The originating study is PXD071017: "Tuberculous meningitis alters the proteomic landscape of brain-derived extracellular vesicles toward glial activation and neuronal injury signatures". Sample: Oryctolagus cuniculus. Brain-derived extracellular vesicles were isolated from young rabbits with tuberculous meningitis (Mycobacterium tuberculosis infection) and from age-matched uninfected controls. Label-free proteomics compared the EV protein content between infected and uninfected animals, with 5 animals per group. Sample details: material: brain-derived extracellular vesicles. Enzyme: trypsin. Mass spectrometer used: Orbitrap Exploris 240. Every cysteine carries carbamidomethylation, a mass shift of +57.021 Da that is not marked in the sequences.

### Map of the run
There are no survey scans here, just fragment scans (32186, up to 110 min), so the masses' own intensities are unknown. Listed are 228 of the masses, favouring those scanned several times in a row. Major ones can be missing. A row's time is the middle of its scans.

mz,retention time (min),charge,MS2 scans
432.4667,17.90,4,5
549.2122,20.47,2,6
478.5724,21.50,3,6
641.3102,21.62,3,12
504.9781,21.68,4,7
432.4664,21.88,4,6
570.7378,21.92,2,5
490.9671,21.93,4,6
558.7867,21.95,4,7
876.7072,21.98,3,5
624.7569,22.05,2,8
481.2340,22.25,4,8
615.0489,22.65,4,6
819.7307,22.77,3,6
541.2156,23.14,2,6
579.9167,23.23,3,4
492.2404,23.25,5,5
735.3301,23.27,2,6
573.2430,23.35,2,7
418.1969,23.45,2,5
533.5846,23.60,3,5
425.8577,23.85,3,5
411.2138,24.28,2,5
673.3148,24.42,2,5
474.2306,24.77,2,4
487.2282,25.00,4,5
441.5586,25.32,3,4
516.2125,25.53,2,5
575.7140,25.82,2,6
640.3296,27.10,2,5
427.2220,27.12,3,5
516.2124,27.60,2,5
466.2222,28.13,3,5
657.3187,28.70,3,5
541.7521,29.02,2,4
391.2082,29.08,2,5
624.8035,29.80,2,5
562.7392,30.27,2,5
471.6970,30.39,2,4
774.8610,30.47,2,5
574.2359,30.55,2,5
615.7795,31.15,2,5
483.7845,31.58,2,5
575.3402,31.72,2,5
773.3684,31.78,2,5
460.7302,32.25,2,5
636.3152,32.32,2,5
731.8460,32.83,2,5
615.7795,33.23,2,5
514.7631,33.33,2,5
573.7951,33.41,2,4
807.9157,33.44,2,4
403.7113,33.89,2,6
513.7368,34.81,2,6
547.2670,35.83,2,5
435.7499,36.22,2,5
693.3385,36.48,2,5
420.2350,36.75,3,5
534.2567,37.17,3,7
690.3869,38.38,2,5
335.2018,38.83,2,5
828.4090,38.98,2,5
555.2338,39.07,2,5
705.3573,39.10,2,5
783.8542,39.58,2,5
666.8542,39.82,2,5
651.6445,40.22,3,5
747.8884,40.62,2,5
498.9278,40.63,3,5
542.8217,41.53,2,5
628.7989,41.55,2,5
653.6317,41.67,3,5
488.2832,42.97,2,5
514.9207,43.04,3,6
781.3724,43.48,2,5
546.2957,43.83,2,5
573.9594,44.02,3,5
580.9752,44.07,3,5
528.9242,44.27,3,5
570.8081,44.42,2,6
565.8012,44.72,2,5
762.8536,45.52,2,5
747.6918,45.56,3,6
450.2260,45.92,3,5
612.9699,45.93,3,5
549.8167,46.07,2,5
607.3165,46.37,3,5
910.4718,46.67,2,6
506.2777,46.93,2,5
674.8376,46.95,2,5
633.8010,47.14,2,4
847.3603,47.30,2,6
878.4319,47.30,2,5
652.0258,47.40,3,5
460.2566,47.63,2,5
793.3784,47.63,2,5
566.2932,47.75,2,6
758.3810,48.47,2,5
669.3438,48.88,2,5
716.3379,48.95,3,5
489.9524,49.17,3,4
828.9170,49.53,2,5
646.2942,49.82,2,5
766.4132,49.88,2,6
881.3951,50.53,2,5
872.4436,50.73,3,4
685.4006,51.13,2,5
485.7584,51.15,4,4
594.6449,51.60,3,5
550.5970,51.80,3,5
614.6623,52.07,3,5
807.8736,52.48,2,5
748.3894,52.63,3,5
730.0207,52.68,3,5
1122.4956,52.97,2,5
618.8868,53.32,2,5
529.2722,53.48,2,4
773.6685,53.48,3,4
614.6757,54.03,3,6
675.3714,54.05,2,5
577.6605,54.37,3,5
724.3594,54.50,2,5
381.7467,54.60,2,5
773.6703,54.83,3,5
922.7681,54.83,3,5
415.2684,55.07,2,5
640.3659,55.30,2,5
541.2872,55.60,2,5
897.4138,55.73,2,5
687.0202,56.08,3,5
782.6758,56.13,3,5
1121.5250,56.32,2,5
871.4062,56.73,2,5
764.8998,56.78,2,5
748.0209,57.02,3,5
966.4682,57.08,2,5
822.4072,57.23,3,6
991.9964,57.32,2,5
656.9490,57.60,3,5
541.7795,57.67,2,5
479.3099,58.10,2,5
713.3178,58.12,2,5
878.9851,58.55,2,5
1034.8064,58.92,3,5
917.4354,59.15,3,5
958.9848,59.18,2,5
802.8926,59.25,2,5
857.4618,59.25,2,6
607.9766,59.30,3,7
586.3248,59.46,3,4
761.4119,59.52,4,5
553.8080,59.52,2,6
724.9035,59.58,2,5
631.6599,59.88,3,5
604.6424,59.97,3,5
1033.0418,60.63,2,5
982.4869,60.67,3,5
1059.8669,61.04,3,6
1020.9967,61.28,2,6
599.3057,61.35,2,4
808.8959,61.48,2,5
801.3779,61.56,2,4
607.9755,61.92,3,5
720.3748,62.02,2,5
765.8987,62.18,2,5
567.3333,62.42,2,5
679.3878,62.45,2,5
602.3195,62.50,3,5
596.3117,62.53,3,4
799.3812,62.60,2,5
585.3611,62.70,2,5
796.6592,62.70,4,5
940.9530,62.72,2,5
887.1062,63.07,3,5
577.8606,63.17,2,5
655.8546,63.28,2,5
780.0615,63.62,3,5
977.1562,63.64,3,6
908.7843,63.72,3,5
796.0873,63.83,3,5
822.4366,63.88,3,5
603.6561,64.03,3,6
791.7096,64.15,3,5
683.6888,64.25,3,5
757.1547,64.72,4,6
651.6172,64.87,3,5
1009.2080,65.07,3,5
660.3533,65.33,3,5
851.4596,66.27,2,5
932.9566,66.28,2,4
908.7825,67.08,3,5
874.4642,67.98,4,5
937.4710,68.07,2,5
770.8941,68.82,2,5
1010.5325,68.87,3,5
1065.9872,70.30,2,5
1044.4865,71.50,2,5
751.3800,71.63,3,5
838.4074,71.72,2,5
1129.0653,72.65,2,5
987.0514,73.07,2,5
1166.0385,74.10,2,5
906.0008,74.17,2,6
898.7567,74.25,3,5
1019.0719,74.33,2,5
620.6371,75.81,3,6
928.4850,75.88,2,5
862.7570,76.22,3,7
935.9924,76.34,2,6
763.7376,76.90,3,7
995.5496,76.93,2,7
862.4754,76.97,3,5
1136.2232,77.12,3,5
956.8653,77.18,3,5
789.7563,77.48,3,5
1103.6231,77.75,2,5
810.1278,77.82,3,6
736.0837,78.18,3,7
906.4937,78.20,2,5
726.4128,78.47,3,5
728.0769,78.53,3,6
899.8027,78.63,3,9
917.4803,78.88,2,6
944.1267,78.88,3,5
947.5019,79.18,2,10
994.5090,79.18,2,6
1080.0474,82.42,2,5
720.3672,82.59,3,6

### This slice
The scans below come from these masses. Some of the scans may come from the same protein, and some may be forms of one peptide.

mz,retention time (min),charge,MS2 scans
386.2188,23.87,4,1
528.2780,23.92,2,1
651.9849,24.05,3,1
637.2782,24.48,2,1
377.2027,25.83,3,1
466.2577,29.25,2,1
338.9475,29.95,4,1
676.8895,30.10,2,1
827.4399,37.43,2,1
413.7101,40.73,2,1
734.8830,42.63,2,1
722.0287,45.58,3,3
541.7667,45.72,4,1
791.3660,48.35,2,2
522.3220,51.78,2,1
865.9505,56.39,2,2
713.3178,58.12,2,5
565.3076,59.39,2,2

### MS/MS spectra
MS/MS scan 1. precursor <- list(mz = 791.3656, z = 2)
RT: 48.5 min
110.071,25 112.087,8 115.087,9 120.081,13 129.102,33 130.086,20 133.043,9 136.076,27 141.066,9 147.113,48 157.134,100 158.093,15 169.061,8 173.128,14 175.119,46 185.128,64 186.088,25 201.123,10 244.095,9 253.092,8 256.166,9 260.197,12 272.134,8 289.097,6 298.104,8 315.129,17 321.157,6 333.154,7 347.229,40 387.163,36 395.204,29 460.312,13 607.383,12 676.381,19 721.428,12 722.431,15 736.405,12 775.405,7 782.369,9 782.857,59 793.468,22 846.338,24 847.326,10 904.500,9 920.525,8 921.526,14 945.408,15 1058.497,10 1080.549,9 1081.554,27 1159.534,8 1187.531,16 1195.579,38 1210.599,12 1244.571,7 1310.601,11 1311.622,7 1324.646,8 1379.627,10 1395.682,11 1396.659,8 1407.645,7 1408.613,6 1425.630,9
Annotated peaks:
112.087 → immonium R-NH3
136.076 → immonium Y
158.093 → y1-NH3
175.119 → y1
272.134 → b2
321.157 → y2-NH3
387.163 → b3
395.204 → y3
736.405 → y6
782.369 → p-H2O++
782.857 → p-NH3++
846.338 → b7
945.408 → b8
1058.497 → b9
1159.534 → a10
1187.531 → b10
1195.579 → y10
1244.571 → b11
1310.601 → y11
1408.613 → y12-NH3
1425.630 → y12
Rank 1: RDDGSWEVIEGYR (99%)
Protein: Glutamate dehydrogenase 1, mitochondrial (GLUD1, A0A5F9D173)
Probable second peptide in the scan: AIANECQANFISIK/2 at m/z 789.90, with y1 147.113, b2 185.128, b3 256.166, y2 260.197, y3 347.229, y4 460.312, y5 607.383, y6 721.428, y8 920.525, y9 1080.549

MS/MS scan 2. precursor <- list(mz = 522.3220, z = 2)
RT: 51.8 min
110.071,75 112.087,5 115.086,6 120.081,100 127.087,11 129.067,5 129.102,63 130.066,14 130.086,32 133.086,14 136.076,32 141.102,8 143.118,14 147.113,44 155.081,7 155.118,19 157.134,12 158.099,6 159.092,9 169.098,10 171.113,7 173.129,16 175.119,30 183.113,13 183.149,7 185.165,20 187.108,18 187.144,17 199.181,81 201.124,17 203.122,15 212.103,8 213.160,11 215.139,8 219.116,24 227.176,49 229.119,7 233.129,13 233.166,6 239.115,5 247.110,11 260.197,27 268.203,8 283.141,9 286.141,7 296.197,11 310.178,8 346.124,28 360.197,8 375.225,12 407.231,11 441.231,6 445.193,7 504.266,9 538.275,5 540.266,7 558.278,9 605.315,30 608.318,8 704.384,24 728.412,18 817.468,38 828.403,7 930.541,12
Annotated peaks:
129.102 → y1-H2O
130.086 → y1-NH3
147.113 → y1
199.181 → a2
227.176 → b2
260.197 → y2
346.124 → internal TED
375.225 → y3
445.193 → internal VTED
504.266 → y4
605.315 → y5
704.384 → y6
817.468 → y7
Rank 1: ILLVTEDLK (99%)
Protein: Peptidyl-prolyl cis-trans isomerase D (PPID, G1SRB6)

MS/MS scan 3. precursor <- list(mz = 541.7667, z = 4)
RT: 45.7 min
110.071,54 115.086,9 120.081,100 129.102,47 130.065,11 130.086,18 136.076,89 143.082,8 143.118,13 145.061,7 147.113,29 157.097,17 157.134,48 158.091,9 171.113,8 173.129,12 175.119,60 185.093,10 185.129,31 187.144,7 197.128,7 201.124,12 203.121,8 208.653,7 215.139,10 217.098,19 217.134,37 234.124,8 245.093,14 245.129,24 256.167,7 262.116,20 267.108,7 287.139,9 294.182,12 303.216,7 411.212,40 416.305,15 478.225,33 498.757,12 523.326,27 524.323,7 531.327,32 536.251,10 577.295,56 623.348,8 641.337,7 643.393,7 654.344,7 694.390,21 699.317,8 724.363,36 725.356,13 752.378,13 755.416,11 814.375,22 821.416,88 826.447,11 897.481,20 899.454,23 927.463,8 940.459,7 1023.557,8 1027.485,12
Annotated peaks:
110.071 → immonium H
136.076 → immonium Y
158.091 → y1-NH3
173.129 → a2
175.119 → y1
201.124 → b2
287.139 → y2-NH3
536.251 → y4
577.295 → b17+++
641.337 → b13++
699.317 → y5
940.459 → y8
1027.485 → y9
Rank 1: ISGASEKDIVHSGLAYTMER (90%)
Protein: Glutamate dehydrogenase 1, mitochondrial (GLUD1, A0A5F9D173)
Probable second peptide in the scan: ALEHFTDLYDIKR/3 at m/z 540.95, with b2 185.129, y2 303.216, y4 531.327, y5 694.390, b7 814.375, b8 927.463

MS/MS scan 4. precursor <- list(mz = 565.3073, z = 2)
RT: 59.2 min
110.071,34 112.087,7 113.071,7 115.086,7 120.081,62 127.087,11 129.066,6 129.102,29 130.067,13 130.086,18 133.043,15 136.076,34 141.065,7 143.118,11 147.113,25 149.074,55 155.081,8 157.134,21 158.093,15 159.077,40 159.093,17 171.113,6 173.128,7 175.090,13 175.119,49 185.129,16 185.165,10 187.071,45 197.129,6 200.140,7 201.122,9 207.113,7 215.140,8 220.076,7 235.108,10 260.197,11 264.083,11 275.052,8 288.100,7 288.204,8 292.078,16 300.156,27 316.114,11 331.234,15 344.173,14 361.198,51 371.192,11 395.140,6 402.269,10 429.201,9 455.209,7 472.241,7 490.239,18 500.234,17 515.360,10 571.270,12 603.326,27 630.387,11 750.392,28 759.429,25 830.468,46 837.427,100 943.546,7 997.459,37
Annotated peaks:
129.102 → y1-H2O
130.086 → y1-NH3
147.113 → y1
159.077 → a2
187.071 → b2
260.197 → y2
300.156 → b3
316.114 → internal AED
331.234 → y3
371.192 → b4
402.269 → y4
429.201 → internal LAED
472.241 → a5
500.234 → b5
515.360 → y5
630.387 → y6
759.429 → y7
830.468 → y8
943.546 → y9
Rank 1: DALAEDLAALK (99%)
Protein: Peripherin (PRPH, G1SQI2)
Probable second peptide in the scan: MCSFLEWR/2 at m/z 564.75, with y1 175.119, b2 292.078, y2 361.198, y3 490.239, y4 603.326, y5 750.392, y6 837.427, y7 997.459

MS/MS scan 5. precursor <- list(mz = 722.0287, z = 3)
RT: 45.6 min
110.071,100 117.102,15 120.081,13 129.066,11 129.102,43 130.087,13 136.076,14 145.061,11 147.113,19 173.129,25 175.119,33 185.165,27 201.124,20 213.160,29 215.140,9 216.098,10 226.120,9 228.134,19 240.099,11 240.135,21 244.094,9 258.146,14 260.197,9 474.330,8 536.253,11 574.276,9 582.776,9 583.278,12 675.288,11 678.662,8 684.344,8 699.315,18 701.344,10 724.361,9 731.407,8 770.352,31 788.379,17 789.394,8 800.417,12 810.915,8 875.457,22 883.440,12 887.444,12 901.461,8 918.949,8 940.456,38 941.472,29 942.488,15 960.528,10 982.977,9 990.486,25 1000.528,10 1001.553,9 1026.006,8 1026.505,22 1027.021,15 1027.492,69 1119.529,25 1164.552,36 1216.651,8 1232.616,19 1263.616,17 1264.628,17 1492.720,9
Same neutral mass as scan 3, in a different charge state and at about the same time. Shared peaks include that scan's b2, y1, y4, y5, y8 and y9.
Annotated peaks:
110.071 → immonium H
129.066 → internal GA
136.076 → immonium Y
145.061 → internal SG
173.129 → a2
175.119 → y1
185.165 → internal IV-CO
201.124 → b2
213.160 → internal IV
216.098 → internal SGA
240.135 → b3-H2O
258.146 → b3
536.253 → y4
582.776 → y10++
583.278 → y10++ isotope
699.315 → y5
770.352 → y6
788.379 → b8
883.440 → y7
901.461 → b9
940.456 → y8
1000.528 → b10
1026.006 → y19++
1027.492 → y9
1164.552 → y10
1263.616 → y11
1264.628 → b13-NH3
Rank 1: ISGASEKDIVHSGLAYTMER (99%)
Protein: Glutamate dehydrogenase 1, mitochondrial (GLUD1, A0A5F9D173)

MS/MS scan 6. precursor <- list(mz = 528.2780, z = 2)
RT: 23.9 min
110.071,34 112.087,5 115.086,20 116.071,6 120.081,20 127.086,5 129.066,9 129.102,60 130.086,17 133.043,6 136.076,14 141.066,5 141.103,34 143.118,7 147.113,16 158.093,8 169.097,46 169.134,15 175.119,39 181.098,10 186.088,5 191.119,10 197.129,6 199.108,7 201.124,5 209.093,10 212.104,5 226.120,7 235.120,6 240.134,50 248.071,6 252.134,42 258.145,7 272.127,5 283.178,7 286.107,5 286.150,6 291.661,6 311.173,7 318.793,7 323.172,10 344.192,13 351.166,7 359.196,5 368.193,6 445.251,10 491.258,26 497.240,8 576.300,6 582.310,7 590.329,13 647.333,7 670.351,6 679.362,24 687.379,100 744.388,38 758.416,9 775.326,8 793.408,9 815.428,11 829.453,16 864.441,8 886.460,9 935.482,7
Annotated peaks:
112.087 → immonium R-NH3
158.093 → y1-NH3
175.119 → y1
199.108 → a2
209.093 → b2-H2O
240.134 → internal PAA
286.150 → y2-NH3
344.192 → y6++
351.166 → b4-H2O
491.258 → y4
590.329 → y5
670.351 → y6-NH3
687.379 → y6
758.416 → y7
829.453 → y8
Rank 1: EPAAPVSTQR (99%)
Protein: LIM and SH3 domain protein 1 (LASP1, O77506)

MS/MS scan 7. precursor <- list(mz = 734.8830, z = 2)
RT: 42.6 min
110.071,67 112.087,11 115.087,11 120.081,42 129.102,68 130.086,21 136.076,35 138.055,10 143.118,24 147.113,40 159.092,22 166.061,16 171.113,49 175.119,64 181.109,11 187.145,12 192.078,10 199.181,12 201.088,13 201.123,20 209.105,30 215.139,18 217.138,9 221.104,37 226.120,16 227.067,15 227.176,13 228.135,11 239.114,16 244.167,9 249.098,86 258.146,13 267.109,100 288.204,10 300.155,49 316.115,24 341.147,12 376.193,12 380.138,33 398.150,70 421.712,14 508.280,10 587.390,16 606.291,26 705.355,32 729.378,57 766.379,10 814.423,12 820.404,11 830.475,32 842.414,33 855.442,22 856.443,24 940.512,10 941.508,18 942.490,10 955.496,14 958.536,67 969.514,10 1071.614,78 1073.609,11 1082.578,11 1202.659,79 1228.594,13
Annotated peaks:
110.071 → immonium H
112.087 → immonium R-NH3
175.119 → y1
199.181 → internal IL-CO
201.123 → internal SI
227.176 → internal IL
239.114 → a2
249.098 → b2-H2O
267.109 → b2
288.204 → y2
380.138 → b3-H2O
398.150 → b3
587.390 → y5
830.475 → y7
940.512 → y8-H2O
941.508 → y8-NH3
958.536 → y8
1071.614 → y9
1202.659 → y10
Rank 1: EHMIQNEVSILR (99%)
Protein: Serine/threonine-protein kinase DCLK1 (DCLK1, A0A5F9CC02)

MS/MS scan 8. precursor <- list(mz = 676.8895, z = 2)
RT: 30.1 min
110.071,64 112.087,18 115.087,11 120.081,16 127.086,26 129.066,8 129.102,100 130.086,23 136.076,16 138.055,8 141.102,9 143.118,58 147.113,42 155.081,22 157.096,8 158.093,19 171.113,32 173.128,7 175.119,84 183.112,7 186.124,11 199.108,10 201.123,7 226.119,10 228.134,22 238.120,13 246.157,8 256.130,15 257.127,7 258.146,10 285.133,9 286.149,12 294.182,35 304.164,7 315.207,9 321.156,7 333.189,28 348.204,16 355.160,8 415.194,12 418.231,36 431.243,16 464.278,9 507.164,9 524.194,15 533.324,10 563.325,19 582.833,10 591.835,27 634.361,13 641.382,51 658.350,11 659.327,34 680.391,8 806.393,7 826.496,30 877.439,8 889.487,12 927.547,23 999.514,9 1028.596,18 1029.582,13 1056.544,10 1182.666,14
Annotated peaks:
110.071 → immonium H
120.081 → immonium F
127.086 → internal GP-CO
129.102 → y1-H2O
130.086 → y1-NH3
143.118 → a2
147.113 → y1
155.081 → internal GP
171.113 → b2
186.124 → internal GK
199.108 → internal PT
228.134 → b3
238.120 → internal GPT-H2O
256.130 → internal GPT
285.133 → internal HF
294.182 → y2
348.204 → internal PLH
431.243 → y3
464.278 → y8++
563.325 → y10++
582.833 → y11-H2O++
591.835 → y11++
641.382 → y5
826.496 → y7
927.547 → y8
1028.596 → y9
1182.666 → y11
Rank 1: GIGPTTGKPLHFK (99%)
Protein: Peptidyl-prolyl cis-trans isomerase D (PPID, G1SRB6)

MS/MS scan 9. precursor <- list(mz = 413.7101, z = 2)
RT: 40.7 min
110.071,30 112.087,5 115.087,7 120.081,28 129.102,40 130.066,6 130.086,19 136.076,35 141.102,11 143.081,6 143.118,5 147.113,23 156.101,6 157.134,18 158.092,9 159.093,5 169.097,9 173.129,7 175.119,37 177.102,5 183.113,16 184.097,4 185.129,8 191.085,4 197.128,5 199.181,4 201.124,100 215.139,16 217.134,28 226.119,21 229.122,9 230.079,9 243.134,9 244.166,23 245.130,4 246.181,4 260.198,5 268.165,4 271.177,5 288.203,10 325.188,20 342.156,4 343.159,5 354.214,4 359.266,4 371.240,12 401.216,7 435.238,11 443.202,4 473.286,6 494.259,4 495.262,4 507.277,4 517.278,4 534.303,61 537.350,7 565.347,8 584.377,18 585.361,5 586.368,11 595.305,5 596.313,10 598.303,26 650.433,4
Annotated peaks: none
Rank 1: unassigned

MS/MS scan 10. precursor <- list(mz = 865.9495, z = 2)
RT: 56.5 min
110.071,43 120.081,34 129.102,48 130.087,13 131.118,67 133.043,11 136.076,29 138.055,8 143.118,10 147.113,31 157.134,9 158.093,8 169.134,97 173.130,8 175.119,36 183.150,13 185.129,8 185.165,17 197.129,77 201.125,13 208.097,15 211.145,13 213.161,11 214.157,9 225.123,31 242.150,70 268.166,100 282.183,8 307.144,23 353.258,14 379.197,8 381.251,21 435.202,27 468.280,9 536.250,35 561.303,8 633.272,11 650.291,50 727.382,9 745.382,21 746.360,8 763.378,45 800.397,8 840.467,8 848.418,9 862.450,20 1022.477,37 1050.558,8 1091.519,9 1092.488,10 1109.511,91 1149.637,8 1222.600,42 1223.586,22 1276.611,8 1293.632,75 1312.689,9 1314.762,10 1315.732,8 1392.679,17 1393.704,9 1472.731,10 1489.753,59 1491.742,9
Annotated peaks:
129.102 → y1-H2O
130.087 → y1-NH3
133.043 → immonium C(cam)
147.113 → y1
157.134 → internal AL-CO
169.134 → internal PV-CO
173.130 → internal LS-CO
185.129 → internal AL
185.165 → internal VL-CO
197.129 → internal PV
201.125 → internal LS
213.161 → internal VL
214.157 → a2
225.123 → b2-NH3
242.150 → b2
268.166 → internal PVA
307.144 → y2
381.251 → internal PVAL
435.202 → y4
468.280 → internal PVALS
536.250 → y5
633.272 → y6-NH3
650.291 → y6
745.382 → y14++
763.378 → y7
800.397 → y15-H2O++
862.450 → y8
1022.477 → y9
1092.488 → y10-NH3
1109.511 → y10
1222.600 → y11
1276.611 → y12-NH3
1293.632 → y12
1472.731 → y14-NH3
1489.753 → y14
Rank 1: LQPVALSCVLNTGACK (99%)
Protein: Peptidyl-prolyl cis-trans isomerase D (PPID, G1SRB6)

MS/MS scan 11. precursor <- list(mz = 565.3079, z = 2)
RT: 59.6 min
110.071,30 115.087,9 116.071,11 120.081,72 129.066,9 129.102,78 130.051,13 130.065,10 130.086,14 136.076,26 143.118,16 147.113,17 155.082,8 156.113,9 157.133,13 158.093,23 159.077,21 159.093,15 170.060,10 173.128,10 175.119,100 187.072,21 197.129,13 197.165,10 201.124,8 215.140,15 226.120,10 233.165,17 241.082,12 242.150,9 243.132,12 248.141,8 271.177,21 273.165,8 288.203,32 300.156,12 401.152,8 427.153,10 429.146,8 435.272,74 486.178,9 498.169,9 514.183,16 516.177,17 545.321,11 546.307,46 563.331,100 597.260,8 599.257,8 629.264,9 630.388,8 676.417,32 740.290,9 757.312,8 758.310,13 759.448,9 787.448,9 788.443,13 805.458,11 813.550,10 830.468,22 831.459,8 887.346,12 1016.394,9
The same precursor as scan 4 and at about the same time. The peaks in common include scan 4's b2, b3, y1, y6 and y8.
Annotated peaks:
129.102 → y1-H2O
130.086 → y1-NH3
147.113 → y1
159.077 → a2
187.072 → b2
300.156 → b3
597.260 → b6-H2O
630.388 → y6
830.468 → y8
Rank 1: DALAEDLAALK (90%)
Protein: Peripherin (PRPH, G1SQI2)

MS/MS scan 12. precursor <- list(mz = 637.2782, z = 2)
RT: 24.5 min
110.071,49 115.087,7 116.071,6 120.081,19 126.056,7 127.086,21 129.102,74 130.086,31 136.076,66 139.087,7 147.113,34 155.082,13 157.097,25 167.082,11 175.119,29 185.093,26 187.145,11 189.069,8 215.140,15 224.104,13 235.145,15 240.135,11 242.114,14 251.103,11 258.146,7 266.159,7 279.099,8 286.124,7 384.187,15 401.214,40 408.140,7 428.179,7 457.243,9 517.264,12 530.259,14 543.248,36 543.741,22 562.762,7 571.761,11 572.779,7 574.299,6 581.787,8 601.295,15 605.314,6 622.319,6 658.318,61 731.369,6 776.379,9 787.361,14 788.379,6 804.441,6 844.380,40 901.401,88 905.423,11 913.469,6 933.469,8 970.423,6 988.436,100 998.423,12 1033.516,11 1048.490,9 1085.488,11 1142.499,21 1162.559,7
Annotated peaks:
127.086 → internal GP-CO
155.082 → internal GP
157.097 → internal PS-CO
167.082 → internal PS-H2O
175.119 → y1
185.093 → internal PS
189.069 → b2
224.104 → internal GPS-H2O
242.114 → internal GPS
286.124 → b3
384.187 → y3-NH3
401.214 → y3
428.179 → internal PSGGE
530.259 → y4
543.248 → y11++
571.761 → y12++
601.295 → y5
658.318 → y6
787.361 → y7
844.380 → y8
901.401 → y9
970.423 → y10-H2O
988.436 → y10
1085.488 → y11
1142.499 → y12
Rank 1: MGPSGGEGAEPER (99%)
Protein: LIM and SH3 domain protein 1 (LASP1, O77506)

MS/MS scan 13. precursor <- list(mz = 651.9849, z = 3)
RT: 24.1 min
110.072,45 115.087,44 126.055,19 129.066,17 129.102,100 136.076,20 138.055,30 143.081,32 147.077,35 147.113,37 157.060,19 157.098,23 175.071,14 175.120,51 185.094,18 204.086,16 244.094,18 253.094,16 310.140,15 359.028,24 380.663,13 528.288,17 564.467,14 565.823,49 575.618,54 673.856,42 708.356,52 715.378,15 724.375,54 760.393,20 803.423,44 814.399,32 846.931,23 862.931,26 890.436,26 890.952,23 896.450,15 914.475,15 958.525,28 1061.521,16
Annotated peaks:
147.077 → a2
157.060 → b2-H2O
175.071 → b2
175.120 → y1
244.094 → b3-H2O
565.823 → y10++
673.856 → y12++
715.378 → y13-H2O++
724.375 → y13++
803.423 → y15++
846.931 → y16++
890.436 → b18++
958.525 → y8
Rank 1: SSSSSATTDTATSTQRPLR (90%)
Protein: RNA-binding protein 15 (RBM15, G1SHJ5)

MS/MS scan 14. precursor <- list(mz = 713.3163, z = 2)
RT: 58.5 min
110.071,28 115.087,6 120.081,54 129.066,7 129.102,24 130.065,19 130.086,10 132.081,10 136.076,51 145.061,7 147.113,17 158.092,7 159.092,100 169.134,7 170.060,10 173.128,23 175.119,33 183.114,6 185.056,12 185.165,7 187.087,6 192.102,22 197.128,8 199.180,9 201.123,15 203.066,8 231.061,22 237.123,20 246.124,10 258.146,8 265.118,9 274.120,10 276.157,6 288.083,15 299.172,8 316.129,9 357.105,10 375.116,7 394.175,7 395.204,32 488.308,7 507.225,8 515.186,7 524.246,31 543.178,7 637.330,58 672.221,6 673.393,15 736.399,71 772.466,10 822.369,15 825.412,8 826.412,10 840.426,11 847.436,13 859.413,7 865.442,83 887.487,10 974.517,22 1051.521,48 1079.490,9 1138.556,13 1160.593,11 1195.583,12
Against scan 1, this peptide measures about 156.10 Da lighter. Recurring here: scan 1's y1, y3, y6 and y10. Moved by the same mass: scan 1's b3 to 231.061 (b2 here).
Annotated peaks:
136.076 → immonium Y
145.061 → internal GS
158.092 → y1-NH3
159.092 → immonium W
175.119 → y1
203.066 → a2
231.061 → b2
246.124 → internal SW-CO
274.120 → internal SW
288.083 → b3
316.129 → internal WE
357.105 → b4-H2O
375.116 → b4
395.204 → y3
507.225 → y4-NH3
524.246 → y4
637.330 → y5
672.221 → b6-H2O
736.399 → y6
847.436 → y7-H2O
865.442 → y7
1051.521 → y8
1138.556 → y9
1195.583 → y10
Rank 1: DDGSWEVIEGYR (99%)
Protein: Glutamate dehydrogenase 1, mitochondrial (GLUD1, A0A5F9D173)

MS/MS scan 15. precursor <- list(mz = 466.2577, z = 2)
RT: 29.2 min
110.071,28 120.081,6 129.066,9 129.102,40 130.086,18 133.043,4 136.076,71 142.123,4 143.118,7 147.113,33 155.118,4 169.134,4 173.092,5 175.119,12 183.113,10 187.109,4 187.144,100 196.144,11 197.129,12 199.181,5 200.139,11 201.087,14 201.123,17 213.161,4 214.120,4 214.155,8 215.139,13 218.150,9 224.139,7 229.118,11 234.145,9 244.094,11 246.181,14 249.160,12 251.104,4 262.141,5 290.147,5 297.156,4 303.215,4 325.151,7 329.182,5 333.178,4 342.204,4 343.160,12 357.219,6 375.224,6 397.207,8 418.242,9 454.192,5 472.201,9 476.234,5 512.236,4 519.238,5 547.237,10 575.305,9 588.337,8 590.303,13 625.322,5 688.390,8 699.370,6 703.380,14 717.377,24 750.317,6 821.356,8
Annotated peaks:
129.102 → y1-H2O
130.086 → y1-NH3
147.113 → y1
187.144 → a2
197.129 → b2-H2O
215.139 → b2
246.181 → y2
325.151 → internal ENV-H2O
343.160 → internal ENV
375.224 → y3
472.201 → internal ENVE
588.337 → y5
699.370 → y6-H2O
717.377 → y6
Rank 1: TLENVEVK (99%)
Protein: Peptidyl-prolyl cis-trans isomerase D (PPID, G1SRB6)

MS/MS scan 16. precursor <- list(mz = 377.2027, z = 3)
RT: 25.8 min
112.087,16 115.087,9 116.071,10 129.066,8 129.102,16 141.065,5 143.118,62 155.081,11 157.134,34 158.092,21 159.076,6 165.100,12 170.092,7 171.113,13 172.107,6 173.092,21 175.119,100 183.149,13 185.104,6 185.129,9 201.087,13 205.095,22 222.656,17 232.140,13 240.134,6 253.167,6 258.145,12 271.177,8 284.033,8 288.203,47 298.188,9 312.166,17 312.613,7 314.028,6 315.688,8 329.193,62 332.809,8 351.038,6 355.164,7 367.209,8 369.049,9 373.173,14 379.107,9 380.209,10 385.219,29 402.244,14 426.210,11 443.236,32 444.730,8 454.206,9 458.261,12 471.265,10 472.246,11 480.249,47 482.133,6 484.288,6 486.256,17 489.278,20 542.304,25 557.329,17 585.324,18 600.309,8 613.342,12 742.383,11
Annotated peaks:
112.087 → immonium R-NH3
143.118 → a2
158.092 → y1-NH3
171.113 → b2
175.119 → y1
222.656 → y3++
271.177 → y2-NH3
288.203 → y2
315.688 → y5++
380.209 → y6++
385.219 → internal DRL
444.730 → y7++
480.249 → y8++
542.304 → y4-NH3
613.342 → y5-NH3
742.383 → y6-NH3
Rank 1: AVAEEADRLR (99%)
Protein: Peptidyl-prolyl cis-trans isomerase D (PPID, G1SRB6)

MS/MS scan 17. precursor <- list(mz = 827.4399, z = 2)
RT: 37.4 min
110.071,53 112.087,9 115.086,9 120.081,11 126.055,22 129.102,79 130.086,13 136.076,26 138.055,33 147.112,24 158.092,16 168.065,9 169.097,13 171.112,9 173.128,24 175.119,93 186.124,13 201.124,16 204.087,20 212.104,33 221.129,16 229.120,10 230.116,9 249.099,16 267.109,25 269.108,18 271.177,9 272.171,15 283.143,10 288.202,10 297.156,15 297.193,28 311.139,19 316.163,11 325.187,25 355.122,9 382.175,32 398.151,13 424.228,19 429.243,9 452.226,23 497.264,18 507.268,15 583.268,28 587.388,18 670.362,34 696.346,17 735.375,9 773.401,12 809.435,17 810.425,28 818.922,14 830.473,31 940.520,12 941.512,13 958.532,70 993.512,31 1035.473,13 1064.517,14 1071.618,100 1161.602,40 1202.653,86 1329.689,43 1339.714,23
Against scan 7, this peptide measures about 185.11 Da heavier. The peaks in common include that scan's y1, y2, y5, y7, y8, y9 and y10. Moved by the same mass: scan 7's b2 to 452.226 (b4 here), b3 to 583.268 (b5 here).
Annotated peaks:
110.071 → immonium H
112.087 → immonium R-NH3
158.092 → y1-NH3
169.097 → b2-NH3
173.128 → internal SI-CO
175.119 → y1
186.124 → b2
201.124 → internal SI
229.120 → internal EV
249.099 → internal EH-H2O
267.109 → internal EH
269.108 → internal HM
271.177 → y2-NH3
288.202 → y2
297.156 → b3-H2O
398.151 → internal EHM
424.228 → a4
452.226 → b4
583.268 → b5
587.388 → y5
670.362 → y11++
696.346 → b6
818.922 → p-NH3++
830.473 → y7
940.520 → y8-H2O
941.512 → y8-NH3
958.532 → y8
1071.618 → y9
1202.653 → y10
1339.714 → y11
Rank 1: GKEHMIQNEVSILR (99%)
Protein: Serine/threonine-protein kinase DCLK1 (DCLK1, A0A5F9CC02)

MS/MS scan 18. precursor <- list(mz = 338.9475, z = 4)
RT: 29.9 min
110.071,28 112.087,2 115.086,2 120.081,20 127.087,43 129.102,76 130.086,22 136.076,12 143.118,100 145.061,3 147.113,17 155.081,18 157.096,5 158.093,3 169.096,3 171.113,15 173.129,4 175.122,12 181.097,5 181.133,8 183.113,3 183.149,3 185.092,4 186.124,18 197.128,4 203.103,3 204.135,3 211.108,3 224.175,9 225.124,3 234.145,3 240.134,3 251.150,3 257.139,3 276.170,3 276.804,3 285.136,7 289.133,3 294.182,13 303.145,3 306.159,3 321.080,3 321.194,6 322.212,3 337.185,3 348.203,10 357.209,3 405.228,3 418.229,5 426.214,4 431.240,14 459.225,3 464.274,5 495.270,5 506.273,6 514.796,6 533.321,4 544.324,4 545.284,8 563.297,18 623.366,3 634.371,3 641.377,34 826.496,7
Same neutral mass as scan 8, at another charge and at about the same time. Shared peaks include scan 8's b2, y1, y2, y3, y5, y7 and y8++.
Annotated peaks:
110.071 → immonium H
120.081 → immonium F
127.087 → internal GP-CO
129.102 → y1-H2O
130.086 → y1-NH3
143.118 → a2
147.113 → y1
155.081 → internal GP
171.113 → b2
185.092 → internal TT-H2O
186.124 → internal GK
203.103 → internal TT
251.150 → internal LH
257.139 → internal HF-CO
276.170 → y7+++
285.136 → internal HF
294.182 → y2
321.194 → y5++
348.203 → internal PLH
405.228 → b9++
431.240 → y3
464.274 → y8++
495.270 → internal PLHF
514.796 → y9++
544.324 → y4
641.377 → y5
826.496 → y7
Rank 1: GIGPTTGKPLHFK (99%)
Protein: Peptidyl-prolyl cis-trans isomerase D (PPID, G1SRB6)

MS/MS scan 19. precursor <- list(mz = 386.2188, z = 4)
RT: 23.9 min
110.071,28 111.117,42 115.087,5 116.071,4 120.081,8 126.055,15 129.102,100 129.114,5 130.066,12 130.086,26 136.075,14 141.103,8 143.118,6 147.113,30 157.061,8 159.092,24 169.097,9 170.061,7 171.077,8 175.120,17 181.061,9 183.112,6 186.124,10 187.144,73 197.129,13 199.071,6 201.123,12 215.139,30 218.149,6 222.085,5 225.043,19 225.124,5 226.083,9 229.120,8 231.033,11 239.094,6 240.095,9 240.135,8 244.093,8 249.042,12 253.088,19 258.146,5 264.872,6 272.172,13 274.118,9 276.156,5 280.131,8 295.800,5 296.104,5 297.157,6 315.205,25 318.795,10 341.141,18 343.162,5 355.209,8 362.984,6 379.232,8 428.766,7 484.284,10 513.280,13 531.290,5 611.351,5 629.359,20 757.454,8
Annotated peaks:
129.102 → y1-H2O
130.086 → y1-NH3
147.113 → y1
187.144 → a2
197.129 → b2-H2O
201.123 → y2-NH3
215.139 → b2
218.149 → y2
315.205 → y3
343.162 → internal ENV
379.232 → y7++
428.766 → y8++
484.284 → y9-H2O++
611.351 → y6-H2O
629.359 → y6
757.454 → y7
Rank 1: TLENVEVKGEKPAK (99%)
Protein: Peptidyl-prolyl cis-trans isomerase D (PPID, G1SRB6)

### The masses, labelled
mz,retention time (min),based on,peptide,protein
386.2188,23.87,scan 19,TLENVEVKGEKPAK,PPID
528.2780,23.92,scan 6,EPAAPVSTQR,LASP1
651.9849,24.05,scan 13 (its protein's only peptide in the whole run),SSSSSATTDTATSTQRPLR,RBM15 (rests on one peptide)
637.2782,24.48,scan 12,MGPSGGEGAEPER,LASP1
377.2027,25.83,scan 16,AVAEEADRLR,PPID
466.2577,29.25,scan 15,TLENVEVK,PPID
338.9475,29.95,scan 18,GIGPTTGKPLHFK,PPID
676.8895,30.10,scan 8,GIGPTTGKPLHFK,PPID
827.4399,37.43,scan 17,GKEHMIQNEVSILR,DCLK1
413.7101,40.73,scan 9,unknown,-
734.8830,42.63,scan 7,EHMIQNEVSILR,DCLK1
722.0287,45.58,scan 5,ISGASEKDIVHSGLAYTMER,GLUD1
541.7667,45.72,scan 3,ISGASEKDIVHSGLAYTMER,GLUD1
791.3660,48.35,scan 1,RDDGSWEVIEGYR,GLUD1
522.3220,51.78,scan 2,ILLVTEDLK,PPID
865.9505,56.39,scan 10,LQPVALSCVLNTGACK,PPID
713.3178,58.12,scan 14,DDGSWEVIEGYR,GLUD1
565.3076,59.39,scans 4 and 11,DALAEDLAALK,PRPH

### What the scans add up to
- Scans 1, 3, 5 and 14: 3 peptides of Glutamate dehydrogenase 1, mitochondrial (GLUD1, A0A5F9D173). These scans cover residues 186-198 and 559-578 of its 620 residues.
- Scans 2, 8, 10, 15, 16, 18 and 19: 6 peptides of Peptidyl-prolyl cis-trans isomerase D (PPID, G1SRB6). These scans cover residues 57-69, 160-173, 218-226 and 257-282 of its 369 residues.
- Scans 6 and 12: 2 peptides of LIM and SH3 domain protein 1 (LASP1, O77506). These scans cover residues 131-143 and 190-199 of its 263 residues.
- Scans 7 and 17: 2 peptides of Serine/threonine-protein kinase DCLK1 (DCLK1, A0A5F9CC02). These scans cover residues 428-441 of its 740 residues.